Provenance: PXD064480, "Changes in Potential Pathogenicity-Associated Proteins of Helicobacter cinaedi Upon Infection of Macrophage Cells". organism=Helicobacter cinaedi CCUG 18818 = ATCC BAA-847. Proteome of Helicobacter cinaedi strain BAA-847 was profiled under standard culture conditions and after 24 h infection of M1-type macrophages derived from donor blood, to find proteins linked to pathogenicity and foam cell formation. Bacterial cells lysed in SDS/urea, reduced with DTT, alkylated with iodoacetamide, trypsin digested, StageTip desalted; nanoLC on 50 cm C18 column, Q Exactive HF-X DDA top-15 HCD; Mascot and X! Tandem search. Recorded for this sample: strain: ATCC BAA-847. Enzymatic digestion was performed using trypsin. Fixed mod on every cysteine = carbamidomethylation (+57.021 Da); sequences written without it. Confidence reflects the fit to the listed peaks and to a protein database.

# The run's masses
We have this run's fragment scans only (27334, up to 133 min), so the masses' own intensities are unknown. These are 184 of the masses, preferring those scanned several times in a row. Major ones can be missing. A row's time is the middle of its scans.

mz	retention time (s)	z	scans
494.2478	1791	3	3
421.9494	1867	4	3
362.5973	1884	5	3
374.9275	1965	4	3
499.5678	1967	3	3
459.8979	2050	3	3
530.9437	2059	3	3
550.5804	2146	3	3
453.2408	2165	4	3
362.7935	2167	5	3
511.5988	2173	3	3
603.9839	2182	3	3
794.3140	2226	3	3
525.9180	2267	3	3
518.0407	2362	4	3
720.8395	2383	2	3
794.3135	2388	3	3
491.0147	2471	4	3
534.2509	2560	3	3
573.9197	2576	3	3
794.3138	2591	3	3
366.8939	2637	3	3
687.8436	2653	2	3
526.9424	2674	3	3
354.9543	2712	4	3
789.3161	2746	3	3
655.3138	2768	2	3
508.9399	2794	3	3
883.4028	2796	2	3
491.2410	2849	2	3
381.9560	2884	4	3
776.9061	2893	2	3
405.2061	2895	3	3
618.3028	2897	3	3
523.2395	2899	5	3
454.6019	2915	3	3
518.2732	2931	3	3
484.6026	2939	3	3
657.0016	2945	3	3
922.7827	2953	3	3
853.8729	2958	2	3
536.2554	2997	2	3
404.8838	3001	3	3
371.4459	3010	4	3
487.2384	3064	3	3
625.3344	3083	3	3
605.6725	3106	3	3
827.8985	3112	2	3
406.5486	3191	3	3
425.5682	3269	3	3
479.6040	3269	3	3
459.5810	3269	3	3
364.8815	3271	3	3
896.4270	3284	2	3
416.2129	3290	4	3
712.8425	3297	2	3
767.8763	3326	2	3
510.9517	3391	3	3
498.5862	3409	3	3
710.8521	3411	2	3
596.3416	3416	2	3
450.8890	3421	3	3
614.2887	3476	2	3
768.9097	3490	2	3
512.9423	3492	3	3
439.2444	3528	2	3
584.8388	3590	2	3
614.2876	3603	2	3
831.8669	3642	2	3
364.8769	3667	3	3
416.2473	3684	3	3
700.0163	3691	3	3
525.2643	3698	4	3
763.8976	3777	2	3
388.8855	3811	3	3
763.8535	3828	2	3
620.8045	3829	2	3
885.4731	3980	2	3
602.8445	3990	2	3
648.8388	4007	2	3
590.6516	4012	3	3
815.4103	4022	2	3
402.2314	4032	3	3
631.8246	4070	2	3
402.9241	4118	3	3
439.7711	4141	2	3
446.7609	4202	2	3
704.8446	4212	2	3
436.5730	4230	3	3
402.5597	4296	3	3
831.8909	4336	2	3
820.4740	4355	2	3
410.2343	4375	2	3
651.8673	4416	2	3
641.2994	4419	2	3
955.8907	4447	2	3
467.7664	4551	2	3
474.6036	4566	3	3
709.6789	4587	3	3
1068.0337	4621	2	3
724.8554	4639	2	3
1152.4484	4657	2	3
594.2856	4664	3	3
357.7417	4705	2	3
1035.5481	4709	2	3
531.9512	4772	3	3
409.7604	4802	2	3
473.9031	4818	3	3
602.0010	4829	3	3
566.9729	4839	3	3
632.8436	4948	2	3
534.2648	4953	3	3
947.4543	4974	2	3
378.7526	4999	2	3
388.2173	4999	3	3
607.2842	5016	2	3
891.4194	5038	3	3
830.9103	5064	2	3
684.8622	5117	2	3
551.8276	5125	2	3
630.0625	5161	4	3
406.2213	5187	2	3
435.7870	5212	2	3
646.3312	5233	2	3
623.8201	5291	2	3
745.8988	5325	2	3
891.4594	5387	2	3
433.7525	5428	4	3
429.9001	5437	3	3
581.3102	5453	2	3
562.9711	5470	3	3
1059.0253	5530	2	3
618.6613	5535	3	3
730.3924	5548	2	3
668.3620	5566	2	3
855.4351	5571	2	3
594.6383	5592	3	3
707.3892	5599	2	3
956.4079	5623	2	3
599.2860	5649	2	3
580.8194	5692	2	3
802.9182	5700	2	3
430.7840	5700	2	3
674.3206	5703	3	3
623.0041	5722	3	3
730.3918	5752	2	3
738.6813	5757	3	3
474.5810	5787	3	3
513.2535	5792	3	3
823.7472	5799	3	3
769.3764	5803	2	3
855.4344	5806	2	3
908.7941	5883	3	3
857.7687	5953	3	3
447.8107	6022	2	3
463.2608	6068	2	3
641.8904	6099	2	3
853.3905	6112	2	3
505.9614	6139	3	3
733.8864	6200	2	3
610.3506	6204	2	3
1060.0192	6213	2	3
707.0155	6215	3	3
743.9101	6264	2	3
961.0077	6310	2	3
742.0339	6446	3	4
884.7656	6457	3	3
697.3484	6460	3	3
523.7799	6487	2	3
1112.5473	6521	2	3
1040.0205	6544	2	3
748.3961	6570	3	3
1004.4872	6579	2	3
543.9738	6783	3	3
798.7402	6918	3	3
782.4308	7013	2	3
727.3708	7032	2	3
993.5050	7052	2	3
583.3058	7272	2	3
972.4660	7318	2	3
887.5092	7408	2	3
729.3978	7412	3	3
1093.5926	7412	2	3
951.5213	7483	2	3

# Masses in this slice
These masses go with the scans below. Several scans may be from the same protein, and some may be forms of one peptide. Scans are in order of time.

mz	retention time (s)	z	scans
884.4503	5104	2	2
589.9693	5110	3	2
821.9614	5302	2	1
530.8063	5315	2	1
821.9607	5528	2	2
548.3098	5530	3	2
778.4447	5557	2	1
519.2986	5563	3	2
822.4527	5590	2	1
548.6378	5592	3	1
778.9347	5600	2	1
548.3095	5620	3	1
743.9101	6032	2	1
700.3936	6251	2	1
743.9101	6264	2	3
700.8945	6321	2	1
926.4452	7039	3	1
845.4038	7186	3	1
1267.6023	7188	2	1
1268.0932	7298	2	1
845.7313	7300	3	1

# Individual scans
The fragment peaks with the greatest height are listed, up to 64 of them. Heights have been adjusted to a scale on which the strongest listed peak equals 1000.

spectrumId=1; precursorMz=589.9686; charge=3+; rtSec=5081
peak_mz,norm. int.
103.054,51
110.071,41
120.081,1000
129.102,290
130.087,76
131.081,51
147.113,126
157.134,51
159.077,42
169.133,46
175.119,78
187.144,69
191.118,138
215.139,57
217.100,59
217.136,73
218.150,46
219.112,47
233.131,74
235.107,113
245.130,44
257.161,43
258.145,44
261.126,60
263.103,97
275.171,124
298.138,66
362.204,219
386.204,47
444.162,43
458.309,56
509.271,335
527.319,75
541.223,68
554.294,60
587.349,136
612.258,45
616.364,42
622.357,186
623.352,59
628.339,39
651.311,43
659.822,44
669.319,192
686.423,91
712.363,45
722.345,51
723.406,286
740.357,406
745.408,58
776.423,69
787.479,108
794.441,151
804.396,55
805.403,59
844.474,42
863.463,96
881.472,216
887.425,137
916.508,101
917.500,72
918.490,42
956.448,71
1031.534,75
Proposed peptides: {"KPAEGADAFSATLFSGAK": 0.99}
Peak identities: 120.081 immonium F, 740.357 b8, 509.271 y5, 129.102 y1-H2O, 723.406 y7, 362.204 y4, 881.472 y9, 669.319 b7, 622.357 y6, 794.441 y8, 191.118 int AF-CO, 887.425 b9, 147.113 y1, 275.171 y3, 235.107 int FS, 863.463 y9-H2O, 130.087 y1-NH3, 956.448 b10-H2O, 776.423 y8-H2O, 187.144 int TL-CO, 541.223 int PAEGAD, 298.138 int PAE, 554.294 b6, 215.139 int TL, 131.081 int SA-CO, 722.345 b8-H2O, 219.112 int AF, 218.150 y2, 712.363 a8, 258.145 y3-NH3, 651.311 b7-H2O, 257.161 y3-H2O, 159.077 int SA
Likely interfering peptide: FDETVEVALR, charge 2, m/z 589.81; its peaks: 175.119 y1, 263.103 b2, 458.309 y4, 587.349 y5, 686.423 y6, 916.508 y8, 1031.534 y9

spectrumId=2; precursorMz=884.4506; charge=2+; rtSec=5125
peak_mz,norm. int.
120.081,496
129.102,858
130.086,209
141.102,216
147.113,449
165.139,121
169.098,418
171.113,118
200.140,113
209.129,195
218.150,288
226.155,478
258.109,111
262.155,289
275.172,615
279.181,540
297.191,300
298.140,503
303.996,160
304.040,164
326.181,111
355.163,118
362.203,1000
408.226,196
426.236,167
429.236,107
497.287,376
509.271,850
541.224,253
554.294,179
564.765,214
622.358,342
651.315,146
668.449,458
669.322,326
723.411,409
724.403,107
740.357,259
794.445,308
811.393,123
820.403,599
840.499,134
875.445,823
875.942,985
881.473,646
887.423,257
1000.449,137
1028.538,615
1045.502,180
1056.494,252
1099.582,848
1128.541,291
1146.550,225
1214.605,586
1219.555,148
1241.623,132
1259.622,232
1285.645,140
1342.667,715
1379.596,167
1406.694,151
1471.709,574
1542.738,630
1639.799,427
Same neutral mass as scan 1, at another charge. Recurring here: that scan's y2, y3, y4, y5, y6, y7, y8 and y9.
Proposed peptides: {"KPAEGADAFSATLFSGAK": 0.99}
Peak identities: 362.203 y4, 875.942 precursor-NH3^2+, 129.102 y1-H2O, 509.271 y5, 1099.582 y11, 875.445 precursor-H2O^2+, 1342.667 y14, 881.473 y9, 1542.738 y16, 275.172 y3, 1028.538 y10, 820.403 y17^2+, 1214.605 y12, 1471.709 y15, 279.181 b3-H2O, 298.140 int PAE, 120.081 immonium F, 226.155 b2, 147.113 y1, 1639.799 y17, 169.098 int PA, 723.411 y7, 622.358 y6, 669.322 b7, 794.445 y8, 297.191 b3, 1128.541 b12-H2O, 218.150 y2, 740.357 b8, 887.423 b9, 541.224 int PAEGAD, 1259.622 b13, 1146.550 b12, 141.102 int PA-CO, 564.765 b12-H2O^2+, 130.086 y1-NH3, 408.226 b4-H2O, 209.129 b2-NH3, 1045.502 b11, 554.294 b6, 426.236 b4, 1406.694 b14, 651.315 b7-H2O, 1285.645 y13, 1241.623 b13-H2O, 811.393 b17^2+, 355.163 int PAEG, 200.140 y2-H2O, 258.109 int AEG

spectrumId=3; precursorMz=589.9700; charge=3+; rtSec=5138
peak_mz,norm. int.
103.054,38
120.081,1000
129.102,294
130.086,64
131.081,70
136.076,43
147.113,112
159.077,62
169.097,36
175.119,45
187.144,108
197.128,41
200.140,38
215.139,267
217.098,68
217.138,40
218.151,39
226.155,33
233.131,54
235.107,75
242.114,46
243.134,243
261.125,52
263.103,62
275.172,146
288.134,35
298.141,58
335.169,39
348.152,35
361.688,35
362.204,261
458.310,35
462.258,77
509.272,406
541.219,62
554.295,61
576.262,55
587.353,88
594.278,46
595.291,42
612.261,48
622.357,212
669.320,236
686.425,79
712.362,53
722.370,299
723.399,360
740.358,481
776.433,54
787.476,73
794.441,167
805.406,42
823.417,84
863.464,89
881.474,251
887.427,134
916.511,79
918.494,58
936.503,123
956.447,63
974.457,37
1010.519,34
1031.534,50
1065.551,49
The same neutral mass as scan 2, in a different charge state and at about the same time. The peaks in common include that scan's y2, y3, y4, y5, y6, y7, y8 and y9.
Proposed peptides: {"KPAEGADAFSATLFSGAK": 0.99}
Peak identities: 120.081 immonium F, 740.358 b8, 509.272 y5, 723.399 y7, 129.102 y1-H2O, 215.139 int TL, 362.204 y4, 881.474 y9, 669.320 b7, 622.357 y6, 794.441 y8, 275.172 y3, 887.427 b9, 147.113 y1, 187.144 int TL-CO, 863.464 y9-H2O, 235.107 int FS, 131.081 int SA-CO, 217.098 int FS-H2O, 130.086 y1-NH3, 956.447 b10-H2O, 159.077 int SA, 554.295 b6, 298.141 int PAE, 776.433 y8-H2O, 712.362 a8, 197.128 int TL-H2O, 218.151 y2, 200.140 y2-H2O, 974.457 b10, 169.097 int PA, 226.155 b2
Likely interfering peptide: IELTPYSLDK, charge 2, m/z 589.82; its peaks: 243.134 b2, 462.258 y4, 722.370 y6, 823.417 y7, 936.503 y8, 1065.551 y9

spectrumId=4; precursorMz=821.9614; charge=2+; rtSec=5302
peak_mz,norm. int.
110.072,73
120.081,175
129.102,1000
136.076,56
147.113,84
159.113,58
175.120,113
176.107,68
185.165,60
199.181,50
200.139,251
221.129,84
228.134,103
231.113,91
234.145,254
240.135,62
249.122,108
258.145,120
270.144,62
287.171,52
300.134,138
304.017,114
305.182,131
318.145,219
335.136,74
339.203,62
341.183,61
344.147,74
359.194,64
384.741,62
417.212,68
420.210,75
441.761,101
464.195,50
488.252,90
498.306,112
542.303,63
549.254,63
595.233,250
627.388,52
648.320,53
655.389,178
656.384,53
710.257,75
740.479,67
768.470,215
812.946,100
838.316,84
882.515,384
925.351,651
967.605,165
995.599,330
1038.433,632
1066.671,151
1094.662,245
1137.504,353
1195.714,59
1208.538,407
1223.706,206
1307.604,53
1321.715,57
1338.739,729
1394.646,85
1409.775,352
Proposed peptides: {"RVANTIINIVEDAKS": 0.99}
Peak identities: 1338.739 b12, 882.515 b8, 1409.775 b13, 995.599 b9, 234.145 y2, 1094.662 b10, 768.470 b7, 1223.706 b11, 655.389 b6, 967.605 a9, 1066.671 a10, 305.182 y3, 498.306 b9^2+, 441.761 b8^2+, 812.946 precursor-H2O^2+, 420.210 y4, 344.147 int VED, 740.479 a7, 549.254 y5, 542.303 b5, 384.741 b7^2+, 1195.714 a11, 1321.715 b12-NH3, 648.320 y6, 287.171 y3-H2O
Likely interfering peptide: FTSVAVISQDMCER, charge 2, m/z 821.88; its peaks: 175.120 y1, 249.122 b2, 464.195 y3, 595.233 y4, 710.257 y5, 838.316 y6, 925.351 y7, 1038.433 y8, 1137.504 y9, 1208.538 y10, 1307.604 y11, 1394.646 y12

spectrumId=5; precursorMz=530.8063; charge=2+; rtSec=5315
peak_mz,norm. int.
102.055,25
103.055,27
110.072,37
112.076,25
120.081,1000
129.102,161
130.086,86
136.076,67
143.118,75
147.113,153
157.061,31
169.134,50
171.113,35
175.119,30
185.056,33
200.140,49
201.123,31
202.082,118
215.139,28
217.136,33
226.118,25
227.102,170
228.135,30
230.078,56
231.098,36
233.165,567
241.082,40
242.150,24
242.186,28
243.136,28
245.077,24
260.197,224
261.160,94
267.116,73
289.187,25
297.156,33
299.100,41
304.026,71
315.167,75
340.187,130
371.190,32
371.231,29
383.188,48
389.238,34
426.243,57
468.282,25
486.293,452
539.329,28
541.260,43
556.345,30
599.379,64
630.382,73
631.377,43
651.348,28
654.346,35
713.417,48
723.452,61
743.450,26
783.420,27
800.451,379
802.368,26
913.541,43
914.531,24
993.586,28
Proposed peptides: {"FLSNLPEIK": 0.99}
Peak identities: 120.081 immonium F, 233.165 a2, 486.293 y4, 800.451 y7, 260.197 y2, 227.102 int PE, 129.102 y1-H2O, 147.113 y1, 340.187 int LPE, 202.082 int SN, 261.160 b2, 130.086 y1-NH3, 315.167 int LSN, 599.379 y5, 200.140 int NL-CO, 713.417 y6, 913.541 y8, 389.238 y3, 297.156 int LSN-H2O, 201.123 int LS, 228.135 int NL, 371.231 y3-H2O, 242.186 y2-H2O, 243.136 int EI, 215.139 int EI-CO, 783.420 y7-NH3, 102.055 immonium E, 468.282 y4-H2O

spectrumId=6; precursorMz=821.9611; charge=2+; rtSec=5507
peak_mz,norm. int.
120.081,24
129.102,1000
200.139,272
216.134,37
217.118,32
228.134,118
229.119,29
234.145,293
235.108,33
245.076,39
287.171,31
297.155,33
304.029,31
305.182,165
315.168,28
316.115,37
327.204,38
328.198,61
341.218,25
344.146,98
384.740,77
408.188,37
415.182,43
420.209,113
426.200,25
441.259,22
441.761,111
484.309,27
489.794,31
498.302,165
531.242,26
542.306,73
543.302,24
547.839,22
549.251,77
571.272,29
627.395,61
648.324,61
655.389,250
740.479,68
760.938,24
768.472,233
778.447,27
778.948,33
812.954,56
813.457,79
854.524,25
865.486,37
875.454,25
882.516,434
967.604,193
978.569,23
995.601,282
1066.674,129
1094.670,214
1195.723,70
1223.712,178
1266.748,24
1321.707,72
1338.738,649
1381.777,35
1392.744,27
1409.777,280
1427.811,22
Same precursor as scan 4, but 3 min later. Shared peaks include that scan's b11, b12, b13, y2, y3, y4, y5 and y6.
Proposed peptides: {"RVANTIINIVEDAKS": 0.99}
Peak identities: 1338.738 b12, 882.516 b8, 234.145 y2, 995.601 b9, 1409.777 b13, 200.139 int AK, 655.389 b6, 768.472 b7, 1094.670 b10, 967.604 a9, 1223.712 b11, 305.182 y3, 498.302 b9^2+, 1066.674 a10, 228.134 int IN, 420.209 y4, 441.761 b8^2+, 344.146 int VED, 813.457 precursor-H2O^2+ 13C, 549.251 y5, 384.740 b7^2+, 542.306 b5, 1321.707 b12-NH3, 1195.723 a11, 740.479 a7, 627.395 a6, 648.324 y6, 812.954 precursor-H2O^2+, 415.182 int VEDA, 245.076 int ED, 327.204 int NIV, 216.134 y2-H2O, 865.486 b8-NH3, 316.115 int EDA, 1381.777 a13, 217.118 y2-NH3, 489.794 b9-NH3^2+, 287.171 y3-H2O, 229.119 int VE, 315.168 int DAK, 1392.744 b13-NH3, 531.242 y5-H2O, 854.524 a8, 341.218 int IIN, 875.454 y8, 978.569 b9-NH3, 547.839 b10^2+, 441.259 b4

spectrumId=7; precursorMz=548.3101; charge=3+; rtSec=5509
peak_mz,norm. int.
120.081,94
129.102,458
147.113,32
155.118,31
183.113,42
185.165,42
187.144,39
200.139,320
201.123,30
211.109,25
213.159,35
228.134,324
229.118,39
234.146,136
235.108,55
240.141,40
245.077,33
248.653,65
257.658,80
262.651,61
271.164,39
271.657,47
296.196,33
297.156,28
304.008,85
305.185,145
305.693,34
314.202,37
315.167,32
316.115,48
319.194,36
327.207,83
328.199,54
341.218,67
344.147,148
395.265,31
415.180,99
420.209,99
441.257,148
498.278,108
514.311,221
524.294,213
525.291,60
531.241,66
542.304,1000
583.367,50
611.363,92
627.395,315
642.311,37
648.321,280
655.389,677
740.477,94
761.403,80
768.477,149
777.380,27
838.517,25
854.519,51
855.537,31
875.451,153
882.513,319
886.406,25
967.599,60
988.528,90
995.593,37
Same neutral mass as scan 4, at another charge, but 3 min later. Recurring here: that scan's b6, b7, b8, b9, y2, y3, y4 and y6.
Proposed peptides: {"RVANTIINIVEDAKS": 0.99}
Peak identities: 542.304 b5, 655.389 b6, 228.134 int IN, 200.139 int AK, 882.513 b8, 627.395 a6, 648.321 y6, 514.311 a5, 524.294 b5-H2O, 875.451 y8, 768.477 b7, 441.257 b4, 344.147 int VED, 305.185 y3, 234.146 y2, 415.180 int VEDA, 420.209 y4, 120.081 b2-NH3^2+, 740.477 a7, 988.528 y9, 761.403 y7, 341.218 int IIN, 531.241 y5-H2O, 262.651 b5-H2O^2+, 328.199 b6^2+, 854.519 a8, 316.115 int EDA, 271.657 b5^2+, 185.165 int IV-CO, 229.118 int VE, 995.593 b9, 319.194 b6-H2O^2+, 213.159 int IV, 245.077 int ED, 315.167 int DAK, 201.123 int VE-CO, 211.109 int VE-H2O

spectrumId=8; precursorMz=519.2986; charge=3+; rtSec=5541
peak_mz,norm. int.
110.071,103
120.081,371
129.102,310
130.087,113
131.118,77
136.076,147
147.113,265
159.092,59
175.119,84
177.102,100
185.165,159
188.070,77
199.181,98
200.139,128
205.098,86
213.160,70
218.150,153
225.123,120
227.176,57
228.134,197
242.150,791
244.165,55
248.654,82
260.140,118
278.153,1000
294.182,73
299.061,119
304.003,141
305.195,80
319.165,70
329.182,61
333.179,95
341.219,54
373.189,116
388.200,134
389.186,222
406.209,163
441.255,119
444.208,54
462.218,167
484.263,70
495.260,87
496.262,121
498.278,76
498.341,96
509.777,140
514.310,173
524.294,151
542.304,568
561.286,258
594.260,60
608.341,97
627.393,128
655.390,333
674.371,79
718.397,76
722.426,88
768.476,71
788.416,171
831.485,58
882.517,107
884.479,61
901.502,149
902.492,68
Compared with scan 6, this peptide measures about 87.03 Da lighter. Shared peaks include scan 6's b4, b5, b6, b7 and b8. Moved by the same mass: scan 6's y2 to 147.113 (y1 here), y3 to 218.150 (y2 here), y4 to 333.179 (y3 here), y5 to 462.218 (y4 here), y6 to 561.286 (y5 here).
Proposed peptides: {"RVANTIINIVEDAK": 0.99}
Peak identities: 542.304 b5, 120.081 b2-NH3^2+, 655.390 b6, 129.102 y1-H2O, 147.113 y1, 561.286 y5, 514.310 a5, 788.416 y7, 462.218 y4, 218.150 y2, 524.294 b5-H2O, 901.502 y8, 627.393 a6, 200.139 y2-H2O, 441.255 b4, 130.087 y1-NH3, 882.517 b8, 333.179 y3, 674.371 y6, 768.476 b7, 884.479 y8-NH3, 329.182 y6-NH3^2+, 444.208 y4-H2O, 341.219 int IIN

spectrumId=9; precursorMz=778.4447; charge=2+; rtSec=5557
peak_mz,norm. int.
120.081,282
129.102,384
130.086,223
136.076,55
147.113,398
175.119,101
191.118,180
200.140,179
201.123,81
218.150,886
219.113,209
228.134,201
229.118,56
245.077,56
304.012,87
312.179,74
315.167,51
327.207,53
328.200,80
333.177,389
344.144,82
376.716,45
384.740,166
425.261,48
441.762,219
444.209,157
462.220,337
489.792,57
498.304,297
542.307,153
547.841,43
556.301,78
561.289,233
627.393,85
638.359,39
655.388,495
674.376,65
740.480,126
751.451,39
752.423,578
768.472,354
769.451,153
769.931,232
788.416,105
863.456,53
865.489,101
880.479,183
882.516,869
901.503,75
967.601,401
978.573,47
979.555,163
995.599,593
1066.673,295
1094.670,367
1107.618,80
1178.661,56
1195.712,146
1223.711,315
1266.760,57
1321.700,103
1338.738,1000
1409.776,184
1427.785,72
Same neutral mass as scan 8, in a different charge state and at about the same time. Shared peaks include that scan's y1, y2, y3, y4, y5, y6, y7 and y8.
Proposed peptides: {"RVANTIINIVEDAK": 0.99}
Peak identities: 1338.738 b12, 218.150 y2, 882.516 b8, 995.599 b9, 655.388 b6, 967.601 a9, 147.113 y1, 333.177 y3, 129.102 y1-H2O, 1094.670 b10, 768.472 b7, 462.220 y4, 1223.711 b11, 498.304 b9^2+, 1066.673 a10, 561.289 y5, 769.931 precursor-NH3^2+, 130.086 y1-NH3, 441.762 b8^2+, 228.134 int IN, 1409.776 b13, 200.140 y2-H2O, 384.740 b7^2+, 444.209 y4-H2O, 542.307 b5, 1195.712 a11, 740.480 a7, 788.416 y7, 1321.700 b12-NH3, 865.489 b8-NH3, 627.393 a6, 344.144 int VED, 201.123 y2-NH3, 901.503 y8, 674.376 y6, 489.792 b9-NH3^2+, 245.077 int ED, 229.118 int VE, 315.167 y3-H2O, 978.573 b9-NH3, 547.841 b10^2+, 751.451 b7-NH3, 638.359 b6-NH3
Likely interfering peptide: FALSYTDENNAQVQPVMIHR, charge 3, m/z 778.38; its peaks: 175.119 y1, 219.113 b2, 312.179 y2, 425.261 y3, 556.301 y4, 752.423 y6, 880.479 y7, 979.555 y8

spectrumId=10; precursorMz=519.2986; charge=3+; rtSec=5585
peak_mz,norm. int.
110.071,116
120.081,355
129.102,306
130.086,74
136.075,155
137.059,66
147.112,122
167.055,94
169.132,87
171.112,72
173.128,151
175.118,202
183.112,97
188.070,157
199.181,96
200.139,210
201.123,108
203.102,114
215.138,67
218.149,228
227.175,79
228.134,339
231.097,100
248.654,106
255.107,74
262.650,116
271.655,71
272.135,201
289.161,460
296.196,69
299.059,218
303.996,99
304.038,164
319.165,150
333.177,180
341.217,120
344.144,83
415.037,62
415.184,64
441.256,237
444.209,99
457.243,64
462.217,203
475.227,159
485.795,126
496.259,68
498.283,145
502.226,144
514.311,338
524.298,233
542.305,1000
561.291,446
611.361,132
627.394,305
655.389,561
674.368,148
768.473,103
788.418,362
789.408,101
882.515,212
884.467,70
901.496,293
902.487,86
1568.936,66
Same precursor as scan 8. The peaks in common include that scan's y1, y2, y3, y4, y5, y6, y7 and y8.
Proposed peptides: {"RVANTIINIVEDAK": 0.99}
Peak identities: 542.305 b5, 655.389 b6, 561.291 y5, 788.418 y7, 120.081 b2-NH3^2+, 228.134 int IN, 514.311 a5, 129.102 y1-H2O, 627.394 a6, 901.496 y8, 441.256 b4, 524.298 b5-H2O, 218.149 y2, 882.515 b8, 200.139 y2-H2O, 462.217 y4, 333.177 y3, 674.368 y6, 147.112 y1, 341.217 int IIN, 262.650 b5-H2O^2+, 201.123 y2-NH3, 768.473 b7, 444.209 y4-H2O, 199.181 int II-CO, 344.144 int VED, 227.175 int II, 130.086 y1-NH3, 171.112 int VA, 271.655 b5^2+, 884.467 y8-NH3, 215.138 int TI, 415.184 int VEDA

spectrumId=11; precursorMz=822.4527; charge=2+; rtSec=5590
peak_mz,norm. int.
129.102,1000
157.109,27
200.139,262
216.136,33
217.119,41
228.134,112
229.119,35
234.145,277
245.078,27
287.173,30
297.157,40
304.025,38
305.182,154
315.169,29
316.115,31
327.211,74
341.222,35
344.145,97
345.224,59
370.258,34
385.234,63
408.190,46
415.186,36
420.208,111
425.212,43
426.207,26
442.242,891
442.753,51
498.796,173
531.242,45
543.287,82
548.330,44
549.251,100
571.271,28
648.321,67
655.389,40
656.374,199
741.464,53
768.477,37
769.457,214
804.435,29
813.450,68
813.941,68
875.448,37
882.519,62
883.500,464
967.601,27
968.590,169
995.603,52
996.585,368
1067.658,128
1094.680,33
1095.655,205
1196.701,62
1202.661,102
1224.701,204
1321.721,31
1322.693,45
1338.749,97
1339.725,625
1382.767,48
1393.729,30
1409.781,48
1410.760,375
Relative to scan 7, this peptide measures about 0.98 Da heavier. Recurring here: scan 7's y2, y3, y4, y6 and y8. Shifted by that mass: scan 7's b4 to 442.242, b5 to 543.287, b6 to 656.374, b7 to 769.457, b8 to 883.500.
Proposed peptides: {"RVAN(+0.98)TIINIVEDAKS": 0.99}
Peak identities: 442.242 b4, 1339.725 b12, 883.500 b8, 1410.760 b13, 996.585 b9, 234.145 y2, 200.139 int AK, 769.457 b7, 1095.655 b10, 1224.701 b11, 656.374 b6, 498.796 b9^2+, 968.590 a9, 305.182 y3, 1067.658 a10, 228.134 int IN, 420.208 y4, 1202.661 y11, 549.251 y5, 344.145 int VED, 543.287 b5, 327.211 b3, 813.450 precursor-H2O^2+, 813.941 precursor-NH3^2+, 648.321 y6, 385.234 b7^2+, 1196.701 a11, 741.464 a7, 1382.767 a13, 531.242 y5-H2O, 1322.693 b12-NH3, 548.330 b10^2+, 425.212 b4-NH3, 217.119 y2-NH3, 875.448 y8, 415.186 int VEDA, 341.222 int IIN, 229.119 int VE, 216.136 y2-H2O, 316.115 int EDA, 1321.721 b12-H2O, 287.173 y3-H2O, 1393.729 b13-NH3, 315.169 int DAK, 245.078 int ED

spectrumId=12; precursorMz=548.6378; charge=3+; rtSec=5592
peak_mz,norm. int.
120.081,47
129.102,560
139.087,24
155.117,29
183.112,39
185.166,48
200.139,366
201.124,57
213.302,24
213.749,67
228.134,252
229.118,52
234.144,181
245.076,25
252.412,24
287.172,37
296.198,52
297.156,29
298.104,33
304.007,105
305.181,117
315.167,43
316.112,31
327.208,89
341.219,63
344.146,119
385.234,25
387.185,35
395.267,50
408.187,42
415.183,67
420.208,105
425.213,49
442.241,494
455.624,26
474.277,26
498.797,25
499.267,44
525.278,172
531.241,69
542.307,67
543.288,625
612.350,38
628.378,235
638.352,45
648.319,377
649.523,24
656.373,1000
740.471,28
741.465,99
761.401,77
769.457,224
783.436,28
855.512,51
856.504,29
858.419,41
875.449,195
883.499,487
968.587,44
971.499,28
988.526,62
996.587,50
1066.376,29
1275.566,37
Same neutral mass as scan 11, at another charge and at about the same time. The peaks in common include scan 11's b8, b9, b9^2+, y2, y3, y4, y6 and y8.
Proposed peptides: {"RVAN(+0.98)TIINIVEDAKS": 0.98}
Peak identities: 656.373 b6, 543.288 b5, 442.241 b4, 883.499 b8, 648.319 y6, 200.139 int AK, 228.134 int IN, 628.378 a6, 769.457 b7, 875.449 y8, 234.144 y2, 525.278 b5-H2O, 344.146 int VED, 305.181 y3, 420.208 y4, 741.465 a7, 327.208 b3, 761.401 y7, 531.241 y5-H2O, 542.307 y10-H2O^2+, 415.183 int VEDA, 341.219 int IIN, 988.526 y9, 201.124 int VE-CO, 229.118 int VE, 996.587 b9, 425.213 b4-NH3, 120.081 b2-NH3^2+, 638.352 b6-H2O, 968.587 a9, 315.167 int DAK, 858.419 y8-NH3, 287.172 y3-H2O, 387.185 int VAN(+0.98)T, 298.104 int EDA-H2O, 316.112 int EDA, 971.499 y9-NH3, 385.234 b7^2+, 245.076 int ED, 498.797 b9^2+

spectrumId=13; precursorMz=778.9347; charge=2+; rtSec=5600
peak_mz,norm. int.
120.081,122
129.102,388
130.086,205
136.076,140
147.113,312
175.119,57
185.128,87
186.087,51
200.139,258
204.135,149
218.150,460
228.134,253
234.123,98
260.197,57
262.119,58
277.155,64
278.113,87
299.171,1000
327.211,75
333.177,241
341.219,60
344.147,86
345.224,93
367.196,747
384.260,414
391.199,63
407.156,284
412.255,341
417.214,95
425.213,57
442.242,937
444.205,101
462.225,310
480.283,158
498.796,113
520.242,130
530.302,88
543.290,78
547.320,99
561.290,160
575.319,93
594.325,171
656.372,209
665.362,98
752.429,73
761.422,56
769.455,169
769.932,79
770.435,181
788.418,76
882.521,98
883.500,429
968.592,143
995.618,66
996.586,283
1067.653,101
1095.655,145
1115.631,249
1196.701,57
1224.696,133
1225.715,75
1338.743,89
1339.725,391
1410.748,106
Compared with scan 9, this peptide measures about 0.98 Da heavier. Shared peaks include that scan's y1, y2, y3, y4, y5 and y7. Moved by the same mass: scan 9's b5 to 543.290, b6 to 656.372, b7 to 769.455, b8 to 883.500, b9 to 996.586.
Proposed peptides: {"RVAN(+0.98)TIINIVEDAK": 0.99}
Peak identities: 442.242 b4, 218.150 y2, 883.500 b8, 1339.725 b12, 129.102 y1-H2O, 147.113 y1, 462.225 y4, 996.586 b9, 200.139 y2-H2O, 228.134 int IN, 1115.631 y10, 333.177 y3, 656.372 b6, 130.086 y1-NH3, 769.455 b7, 561.290 y5, 1095.655 b10, 968.592 a9, 1224.696 b11, 498.796 b9^2+, 1410.748 b13, 1067.653 a10, 444.205 y4-H2O, 344.147 int VED, 769.932 precursor-H2O^2+, 543.290 b5, 788.418 y7, 327.211 b3, 752.429 b7-NH3, 341.219 int IIN, 1196.701 a11, 425.213 b4-NH3

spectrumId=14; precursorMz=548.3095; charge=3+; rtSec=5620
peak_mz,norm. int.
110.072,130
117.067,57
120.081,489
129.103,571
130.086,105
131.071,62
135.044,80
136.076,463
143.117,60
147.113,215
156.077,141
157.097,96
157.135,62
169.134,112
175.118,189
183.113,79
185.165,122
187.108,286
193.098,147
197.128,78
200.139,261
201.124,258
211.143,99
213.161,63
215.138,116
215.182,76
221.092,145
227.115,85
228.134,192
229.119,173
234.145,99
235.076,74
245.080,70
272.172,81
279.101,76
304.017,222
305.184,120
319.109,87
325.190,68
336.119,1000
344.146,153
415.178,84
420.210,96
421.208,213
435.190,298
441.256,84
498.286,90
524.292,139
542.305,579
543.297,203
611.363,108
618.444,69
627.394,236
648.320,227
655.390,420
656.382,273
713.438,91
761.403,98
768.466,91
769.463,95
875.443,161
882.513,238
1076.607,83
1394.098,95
Same neutral mass as scan 6, at another charge, but 2 min later. The peaks in common include scan 6's b6, b7, b8, y2, y3, y4, y6 and y8.
Proposed peptides: {"RVANTIINIVEDAKS": 0.99}
Peak identities: 542.305 b5, 120.081 b2-NH3^2+, 655.390 b6, 882.513 b8, 627.394 a6, 648.320 y6, 875.443 y8, 344.146 int VED, 524.292 b5-H2O, 305.184 y3, 234.145 y2, 761.403 y7, 420.210 y4, 768.466 b7, 441.256 b4

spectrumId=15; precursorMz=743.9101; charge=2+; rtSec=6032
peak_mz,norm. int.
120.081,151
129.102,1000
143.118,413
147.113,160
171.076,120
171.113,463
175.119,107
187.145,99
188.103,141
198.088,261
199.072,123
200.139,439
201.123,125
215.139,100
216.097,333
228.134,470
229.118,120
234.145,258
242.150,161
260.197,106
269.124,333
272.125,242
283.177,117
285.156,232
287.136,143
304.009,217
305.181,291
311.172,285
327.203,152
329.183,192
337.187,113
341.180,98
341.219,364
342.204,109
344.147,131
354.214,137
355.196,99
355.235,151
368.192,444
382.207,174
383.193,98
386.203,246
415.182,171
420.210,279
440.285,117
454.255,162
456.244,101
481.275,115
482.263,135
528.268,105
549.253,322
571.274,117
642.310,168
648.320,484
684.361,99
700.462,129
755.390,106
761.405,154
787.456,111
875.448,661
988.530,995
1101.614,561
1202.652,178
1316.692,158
Compared with scan 14, the neutral mass is about 156.10 Da lighter. The peaks in common include that scan's y2, y3, y4, y6, y7 and y8. Moved by the same mass: that scan's b4 to 285.156 (b3 here), b5 to 386.203 (b4 here).
Proposed peptides: {"VANTIINIVEDAKS": 0.99}
Peak identities: 988.530 y9, 875.448 y8, 1101.614 y10, 648.320 y6, 228.134 int IN, 171.113 b2, 368.192 b4-H2O, 200.139 int AK, 143.118 a2, 341.219 int IIN, 216.097 int NT, 269.124 int ANT-H2O, 549.253 y5, 305.181 y3, 311.172 int NTI-H2O, 420.210 y4, 198.088 int NT-H2O, 234.145 y2, 386.203 b4, 285.156 b3, 329.183 int NTI, 415.182 int VEDA, 761.405 y7, 327.203 int NIV, 287.136 int ANT, 188.103 int NT-CO, 482.263 b5-NH3, 344.147 int VED, 201.123 int VE-CO, 229.118 int VE, 440.285 int INIV, 481.275 b5-H2O, 342.204 int IVE, 456.244 int NIVE, 215.139 int TI, 187.145 int TI-CO

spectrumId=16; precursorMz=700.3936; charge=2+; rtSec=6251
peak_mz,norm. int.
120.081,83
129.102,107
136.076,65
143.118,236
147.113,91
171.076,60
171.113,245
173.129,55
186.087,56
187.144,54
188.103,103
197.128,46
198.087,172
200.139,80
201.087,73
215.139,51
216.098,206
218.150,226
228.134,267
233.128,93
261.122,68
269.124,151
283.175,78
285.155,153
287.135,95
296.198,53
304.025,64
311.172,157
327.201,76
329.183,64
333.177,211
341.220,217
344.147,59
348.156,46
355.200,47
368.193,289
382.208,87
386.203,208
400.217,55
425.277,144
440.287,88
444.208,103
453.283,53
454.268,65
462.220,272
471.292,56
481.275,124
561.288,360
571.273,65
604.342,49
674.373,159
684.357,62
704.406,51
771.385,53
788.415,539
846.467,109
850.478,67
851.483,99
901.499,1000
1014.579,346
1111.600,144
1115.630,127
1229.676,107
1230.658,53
Against scan 15, this peptide measures about 87.03 Da lighter. Shared peaks include that scan's b2, b3 and b4. Moved by the same mass: that scan's y2 to 147.113 (y1 here), y3 to 218.150 (y2 here), y4 to 333.177 (y3 here), y5 to 462.220 (y4 here), y6 to 561.288 (y5 here).
Proposed peptides: {"VANTIINIVEDAK": 0.99}
Peak identities: 901.499 y8, 788.415 y7, 561.288 y5, 1014.579 y9, 368.193 b4-H2O, 462.220 y4, 228.134 int IN, 171.113 b2, 143.118 a2, 218.150 y2, 341.220 int IIN, 333.177 y3, 386.203 b4, 216.098 int NT, 198.087 int NT-H2O, 674.373 y6, 311.172 int NTI-H2O, 285.155 b3, 269.124 int ANT-H2O, 1115.630 y10, 481.275 b5-H2O, 129.102 y1-H2O, 1229.676 y11, 444.208 y4-H2O, 188.103 int NT-CO, 287.135 int ANT, 147.113 y1, 440.287 int INIV, 200.139 y2-H2O, 327.201 int NIV, 329.183 int NTI, 344.147 int VED, 186.087 int AN, 400.217 int ANTI, 187.144 int TI-CO, 771.385 y7-NH3, 215.139 int TI, 197.128 int TI-H2O

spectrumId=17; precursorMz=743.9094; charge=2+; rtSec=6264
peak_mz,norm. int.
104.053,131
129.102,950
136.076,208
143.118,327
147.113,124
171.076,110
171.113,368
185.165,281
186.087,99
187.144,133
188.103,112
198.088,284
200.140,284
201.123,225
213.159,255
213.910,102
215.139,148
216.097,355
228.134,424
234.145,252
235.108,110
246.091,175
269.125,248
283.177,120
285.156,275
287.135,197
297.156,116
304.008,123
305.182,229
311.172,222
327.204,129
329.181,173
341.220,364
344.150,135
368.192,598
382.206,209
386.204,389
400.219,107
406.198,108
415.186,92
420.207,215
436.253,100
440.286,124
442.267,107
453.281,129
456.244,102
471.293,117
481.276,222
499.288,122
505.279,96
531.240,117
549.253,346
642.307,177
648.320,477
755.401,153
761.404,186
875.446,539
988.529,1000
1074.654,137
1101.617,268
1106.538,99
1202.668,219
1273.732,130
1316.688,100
Same precursor as scan 15, but 4 min later. The peaks in common include that scan's y3, y4, y5, y6, y7, y8, y9 and y10.
Proposed peptides: {"VANTIINIVEDAKS": 0.99}
Peak identities: 988.529 y9, 368.192 b4-H2O, 875.446 y8, 648.320 y6, 228.134 int IN, 386.204 b4, 171.113 b2, 341.220 int IIN, 216.097 int NT, 549.253 y5, 143.118 a2, 198.088 int NT-H2O, 200.140 int AK, 185.165 int IV-CO, 285.156 b3, 1101.617 y10, 213.159 int IV, 234.145 y2, 269.125 int ANT-H2O, 305.182 y3, 311.172 int NTI-H2O, 481.276 b5-H2O, 1202.668 y11, 420.207 y4, 287.135 int ANT, 761.404 y7, 329.181 int NTI, 215.139 int TI, 187.144 int TI-CO, 327.204 int NIV, 440.286 int INIV, 499.288 b5, 531.240 y5-H2O, 471.293 a5, 188.103 int NT-CO, 442.267 int NTII, 400.219 int ANTI, 456.244 int NIVE, 186.087 int AN, 415.186 int VEDA

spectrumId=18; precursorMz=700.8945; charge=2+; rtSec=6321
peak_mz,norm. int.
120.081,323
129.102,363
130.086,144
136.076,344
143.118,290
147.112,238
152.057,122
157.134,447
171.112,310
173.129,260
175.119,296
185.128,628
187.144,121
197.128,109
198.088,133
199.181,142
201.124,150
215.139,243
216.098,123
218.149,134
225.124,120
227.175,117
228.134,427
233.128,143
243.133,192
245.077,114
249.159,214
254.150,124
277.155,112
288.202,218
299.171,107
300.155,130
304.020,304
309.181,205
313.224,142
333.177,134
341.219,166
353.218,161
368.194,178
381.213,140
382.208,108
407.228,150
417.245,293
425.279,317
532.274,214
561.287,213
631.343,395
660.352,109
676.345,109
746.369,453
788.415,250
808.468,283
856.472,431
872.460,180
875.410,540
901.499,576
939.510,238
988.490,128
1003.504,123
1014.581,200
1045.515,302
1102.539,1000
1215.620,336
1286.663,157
Proposed peptides: {"VANTIINIVEDAK picked at isotope +1": 0.99}
Peak identities: 901.499 y8, 129.102 y1-H2O, 171.112 b2, 143.118 a2, 788.415 y7, 147.112 y1, 561.287 y5, 1014.581 y9, 368.194 b4-H2O, 201.124 y2-NH3, 130.086 y1-NH3, 218.149 y2, 333.177 y3

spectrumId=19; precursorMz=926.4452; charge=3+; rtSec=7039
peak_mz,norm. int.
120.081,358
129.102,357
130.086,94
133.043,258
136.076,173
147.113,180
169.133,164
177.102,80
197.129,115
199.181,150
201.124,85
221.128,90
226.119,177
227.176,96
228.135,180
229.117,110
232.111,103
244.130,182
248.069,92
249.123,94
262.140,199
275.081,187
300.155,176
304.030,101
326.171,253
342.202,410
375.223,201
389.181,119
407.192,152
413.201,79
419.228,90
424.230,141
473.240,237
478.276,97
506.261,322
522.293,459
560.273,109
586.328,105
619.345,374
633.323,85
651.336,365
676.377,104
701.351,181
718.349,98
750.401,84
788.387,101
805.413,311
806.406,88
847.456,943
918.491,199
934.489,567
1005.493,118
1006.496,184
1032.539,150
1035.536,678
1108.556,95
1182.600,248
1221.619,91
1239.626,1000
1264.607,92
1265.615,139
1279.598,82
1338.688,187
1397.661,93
Proposed peptides: {"DKYVLGEINCSCVGFTSPVEFLDK": 0.99}
Peak identities: 1239.626 y11, 847.456 y7, 1035.536 y9, 934.489 y8, 522.293 y4, 619.345 b5, 651.336 y5, 120.081 immonium F, 129.102 y1-H2O, 506.261 b4, 805.413 b7, 133.043 immonium C(cam), 326.171 y5^2+, 1182.600 y10, 473.240 int PVEF, 375.223 y3, 262.140 y2, 918.491 b8, 1338.688 y12, 275.081 int NC, 244.130 b2, 701.351 int PVEFLD, 147.113 y1, 228.135 int IN, 226.119 b2-H2O, 300.155 int LGE, 136.076 immonium Y, 169.133 int PV-CO, 407.192 b3, 1032.539 b9, 424.230 y7^2+, 389.181 b3-H2O, 197.129 int PV, 229.117 int VE, 788.387 b7-NH3, 249.123 int FT, 130.086 y1-NH3, 248.069 int CS, 1221.619 y11-H2O, 221.128 int FT-CO, 633.323 y5-H2O, 201.124 int VE-CO, 750.401 y6, 1279.598 b11, 413.201 int SPVE
Likely interfering peptide: IIDIMSATPDTVDSLMK, charge 2, m/z 925.47; its peaks: 227.176 b2, 342.202 b3, 586.328 b5, 1005.493 y9, 1264.607 y12

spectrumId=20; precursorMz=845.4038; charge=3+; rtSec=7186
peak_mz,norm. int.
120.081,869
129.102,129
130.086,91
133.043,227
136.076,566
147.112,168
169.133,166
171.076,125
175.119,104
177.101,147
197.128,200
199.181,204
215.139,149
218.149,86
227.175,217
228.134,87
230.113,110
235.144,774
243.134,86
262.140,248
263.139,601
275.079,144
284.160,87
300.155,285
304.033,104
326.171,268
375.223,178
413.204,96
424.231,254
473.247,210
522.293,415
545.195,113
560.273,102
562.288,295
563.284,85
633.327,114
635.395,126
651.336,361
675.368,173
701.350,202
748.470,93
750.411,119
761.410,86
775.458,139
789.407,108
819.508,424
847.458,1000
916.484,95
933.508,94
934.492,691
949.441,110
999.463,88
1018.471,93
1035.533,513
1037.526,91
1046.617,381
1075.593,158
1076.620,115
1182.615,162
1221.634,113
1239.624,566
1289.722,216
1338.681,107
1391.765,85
Against scan 19, the neutral mass is about 243.12 Da lighter. Shared peaks include that scan's y6, y7, y7^2+, y8, y9, y10, y11 and y12. Moved by the same mass: scan 19's b4 to 263.139 (b2 here), b7 to 562.288 (b5 here), b8 to 675.368 (b6 here), b9 to 789.407 (b7 here).
Proposed peptides: {"YVLGEINCSCVGFTSPVEFLDK": 0.99}
Peak identities: 847.458 y7, 120.081 immonium F, 235.144 a2, 934.492 y8, 263.139 b2, 136.076 immonium Y, 1239.624 y11, 1035.533 y9, 522.293 y4, 651.336 y5, 562.288 b5, 300.155 int LGE, 326.171 y5^2+, 424.231 y7^2+, 262.140 y2, 133.043 immonium C(cam), 701.350 int PVEFLD, 197.128 int PV, 375.223 y3, 675.368 b6, 147.112 y1, 169.133 int PV-CO, 1182.615 y10, 215.139 int EI-CO, 275.079 int NC, 129.102 y1-H2O, 750.411 y6, 633.327 y5-H2O, 949.441 b8, 789.407 b7, 1338.681 y12, 413.204 int SPVE, 916.484 y8-H2O, 1018.471 b9-H2O, 130.086 y1-NH3, 228.134 int IN, 284.160 int SPV, 243.134 int EI

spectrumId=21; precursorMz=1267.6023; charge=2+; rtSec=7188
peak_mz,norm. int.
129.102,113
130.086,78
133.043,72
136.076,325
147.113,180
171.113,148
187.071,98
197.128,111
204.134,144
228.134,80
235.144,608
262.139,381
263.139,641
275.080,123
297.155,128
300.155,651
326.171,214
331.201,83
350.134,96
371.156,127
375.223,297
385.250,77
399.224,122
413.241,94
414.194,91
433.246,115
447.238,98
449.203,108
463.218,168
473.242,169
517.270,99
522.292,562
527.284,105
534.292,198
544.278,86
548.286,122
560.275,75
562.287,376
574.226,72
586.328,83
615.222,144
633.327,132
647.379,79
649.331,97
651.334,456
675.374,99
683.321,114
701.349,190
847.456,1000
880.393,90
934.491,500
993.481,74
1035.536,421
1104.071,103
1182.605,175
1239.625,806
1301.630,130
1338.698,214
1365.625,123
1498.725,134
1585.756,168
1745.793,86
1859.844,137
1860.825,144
Same neutral mass as scan 20, in a different charge state and at about the same time. The peaks in common include that scan's y4, y5, y7, y8, y9, y10, y11 and y12.
Proposed peptides: {"YVLGEINCSCVGFTSPVEFLDK": 0.99}
Peak identities: 847.456 y7, 1239.625 y11, 300.155 int LGE, 263.139 b2, 235.144 a2, 522.292 y4, 934.491 y8, 651.334 y5, 1035.536 y9, 262.139 y2, 562.287 b5, 136.076 immonium Y, 375.223 y3, 1338.698 y12, 326.171 int PVE, 534.292 a5, 701.349 int PVEFLD, 147.113 y1, 1182.605 y10, 473.242 int PVEF, 1585.756 y14, 171.113 int LG, 1859.844 y16, 1498.725 y13, 633.327 y5-H2O, 275.080 int NC, 399.224 int VLGE, 433.246 b4, 129.102 y1-H2O, 197.128 int PV, 675.374 b6, 187.071 int GE, 413.241 int LGEI, 1745.793 y15, 544.278 b5-H2O, 586.328 int PVEFL, 228.134 int IN, 647.379 a6, 130.086 y1-NH3, 133.043 immonium C(cam)

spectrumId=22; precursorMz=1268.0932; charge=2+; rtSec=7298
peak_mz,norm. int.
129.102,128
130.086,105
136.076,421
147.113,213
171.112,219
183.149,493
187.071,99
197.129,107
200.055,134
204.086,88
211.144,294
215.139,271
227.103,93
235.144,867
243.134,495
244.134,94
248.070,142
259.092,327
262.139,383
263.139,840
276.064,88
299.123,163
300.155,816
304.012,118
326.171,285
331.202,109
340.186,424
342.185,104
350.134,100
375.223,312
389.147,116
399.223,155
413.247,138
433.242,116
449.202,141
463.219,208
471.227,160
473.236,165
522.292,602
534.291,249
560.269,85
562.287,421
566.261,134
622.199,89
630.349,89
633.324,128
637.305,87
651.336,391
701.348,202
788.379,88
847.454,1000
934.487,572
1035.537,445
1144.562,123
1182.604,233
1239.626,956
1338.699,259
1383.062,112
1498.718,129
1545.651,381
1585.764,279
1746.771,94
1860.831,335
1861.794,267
Against scan 21, this peptide measures about 0.98 Da heavier. Shared peaks include that scan's y7, y8, y9, y10, y11, y12, y13 and y14. Shifted by that mass: that scan's y16 to 1860.831.
Proposed peptides: {"YVLGEIN(+0.98)CSCVGFTSPVEFLDK": 0.98}
Peak identities: 847.454 y7, 1239.626 y11, 235.144 a2, 263.139 b2, 300.155 int LGE, 522.292 y4, 934.487 y8, 243.134 int EI, 1035.537 y9, 562.287 b5, 136.076 immonium Y, 651.336 y5, 262.139 y2, 1860.831 y16, 375.223 y3, 326.171 int PVE, 1585.764 y14, 215.139 int EI-CO, 1338.699 y12, 534.291 a5, 1182.604 y10, 171.112 int LG, 147.113 y1, 701.348 int PVEFLD, 473.236 int PVEF, 399.223 int VLGE, 248.070 int CS, 1498.718 y13, 633.324 y5-H2O, 129.102 y1-H2O, 389.147 int IN(+0.98)C, 433.242 b4, 197.129 int PV, 130.086 y1-NH3, 187.071 int GE, 276.064 int N(+0.98)C

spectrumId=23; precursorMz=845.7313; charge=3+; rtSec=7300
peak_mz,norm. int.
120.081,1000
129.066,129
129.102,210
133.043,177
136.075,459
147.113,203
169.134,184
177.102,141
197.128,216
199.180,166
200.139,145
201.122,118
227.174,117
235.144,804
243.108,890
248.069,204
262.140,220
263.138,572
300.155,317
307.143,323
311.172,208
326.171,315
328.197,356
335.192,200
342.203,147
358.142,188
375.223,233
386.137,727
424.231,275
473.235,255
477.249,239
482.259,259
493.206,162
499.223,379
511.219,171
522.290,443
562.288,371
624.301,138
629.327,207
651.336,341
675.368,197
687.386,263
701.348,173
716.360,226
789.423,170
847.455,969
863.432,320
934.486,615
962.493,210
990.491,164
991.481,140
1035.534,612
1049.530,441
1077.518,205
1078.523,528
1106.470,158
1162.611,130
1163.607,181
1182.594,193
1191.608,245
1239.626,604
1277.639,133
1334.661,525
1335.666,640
The same neutral mass as scan 22, at another charge and at about the same time. Shared peaks include scan 22's y3, y4, y5, y7, y8, y9, y10 and y11.
Proposed peptides: {"YVLGEIN(+0.98)CSCVGFTSPVEFLDK": 0.85, "YVLGEINCSCVGFTSPVEFLDK picked at isotope +1": 0.05}
Peak identities (top candidate): 120.081 immonium F, 847.455 y7, 235.144 a2, 934.486 y8, 1035.534 y9, 1239.626 y11, 263.138 b2, 136.075 immonium Y, 522.290 y4, 562.288 b5, 651.336 y5, 300.155 int LGE, 326.171 y5^2+, 424.231 y7^2+, 473.235 int PVEF, 375.223 y3, 262.140 y2, 197.128 int PV, 129.102 y1-H2O, 248.069 int CS, 147.113 y1, 675.368 b6, 1182.594 y10, 169.134 int PV-CO, 133.043 immonium C(cam), 701.348 int PVEFLD

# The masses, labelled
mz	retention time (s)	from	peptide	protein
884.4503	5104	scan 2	KPAEGADAFSATLFSGAK	DUF6815 domain-containing protein (A0AAI8MKN8)
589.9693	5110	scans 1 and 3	KPAEGADAFSATLFSGAK	DUF6815 domain-containing protein (A0AAI8MKN8)
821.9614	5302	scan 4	RVANTIINIVEDAKS	DUF6815 domain-containing protein (A0AAI8MKN8)
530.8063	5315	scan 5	FLSNLPEIK	DUF6815 domain-containing protein (A0AAI8MKN8)
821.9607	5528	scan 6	RVANTIINIVEDAKS	DUF6815 domain-containing protein (A0AAI8MKN8)
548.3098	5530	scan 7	RVANTIINIVEDAKS	DUF6815 domain-containing protein (A0AAI8MKN8)
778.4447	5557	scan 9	RVANTIINIVEDAK	DUF6815 domain-containing protein (A0AAI8MKN8)
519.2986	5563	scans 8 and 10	RVANTIINIVEDAK	DUF6815 domain-containing protein (A0AAI8MKN8)
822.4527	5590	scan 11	RVAN(+0.98)TIINIVEDAKS	DUF6815 domain-containing protein (A0AAI8MKN8)
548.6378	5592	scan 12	RVAN(+0.98)TIINIVEDAKS	DUF6815 domain-containing protein (A0AAI8MKN8)
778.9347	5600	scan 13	RVAN(+0.98)TIINIVEDAK	DUF6815 domain-containing protein (A0AAI8MKN8)
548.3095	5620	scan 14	RVANTIINIVEDAKS	DUF6815 domain-containing protein (A0AAI8MKN8)
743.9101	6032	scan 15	VANTIINIVEDAKS	DUF6815 domain-containing protein (A0AAI8MKN8)
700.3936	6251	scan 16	VANTIINIVEDAK	DUF6815 domain-containing protein (A0AAI8MKN8)
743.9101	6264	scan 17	VANTIINIVEDAKS	DUF6815 domain-containing protein (A0AAI8MKN8)
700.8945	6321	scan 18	VANTIINIVEDAK picked at isotope +1	DUF6815 domain-containing protein (A0AAI8MKN8)
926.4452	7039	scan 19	DKYVLGEINCSCVGFTSPVEFLDK	DUF6815 domain-containing protein (A0AAI8MKN8)
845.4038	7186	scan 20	YVLGEINCSCVGFTSPVEFLDK	DUF6815 domain-containing protein (A0AAI8MKN8)
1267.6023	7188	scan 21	YVLGEINCSCVGFTSPVEFLDK	DUF6815 domain-containing protein (A0AAI8MKN8)
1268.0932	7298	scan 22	YVLGEIN(+0.98)CSCVGFTSPVEFLDK	DUF6815 domain-containing protein (A0AAI8MKN8)
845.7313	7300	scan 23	YVLGEIN(+0.98)CSCVGFTSPVEFLDK	DUF6815 domain-containing protein (A0AAI8MKN8)

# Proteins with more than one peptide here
- Scans 1, 2, 3, 4, 5, 6, 7, 8, 9, 10, 11, 12, 13, 14, 15, 16, 17, 18, 19, 20, 21, 22 and 23: 8 peptides of DUF6815 domain-containing protein (HCBAA847_0066, A0AAI8MKN8). These scans cover residues 264-281, 297-305, 331-354 and 358-372 of its 372 residues.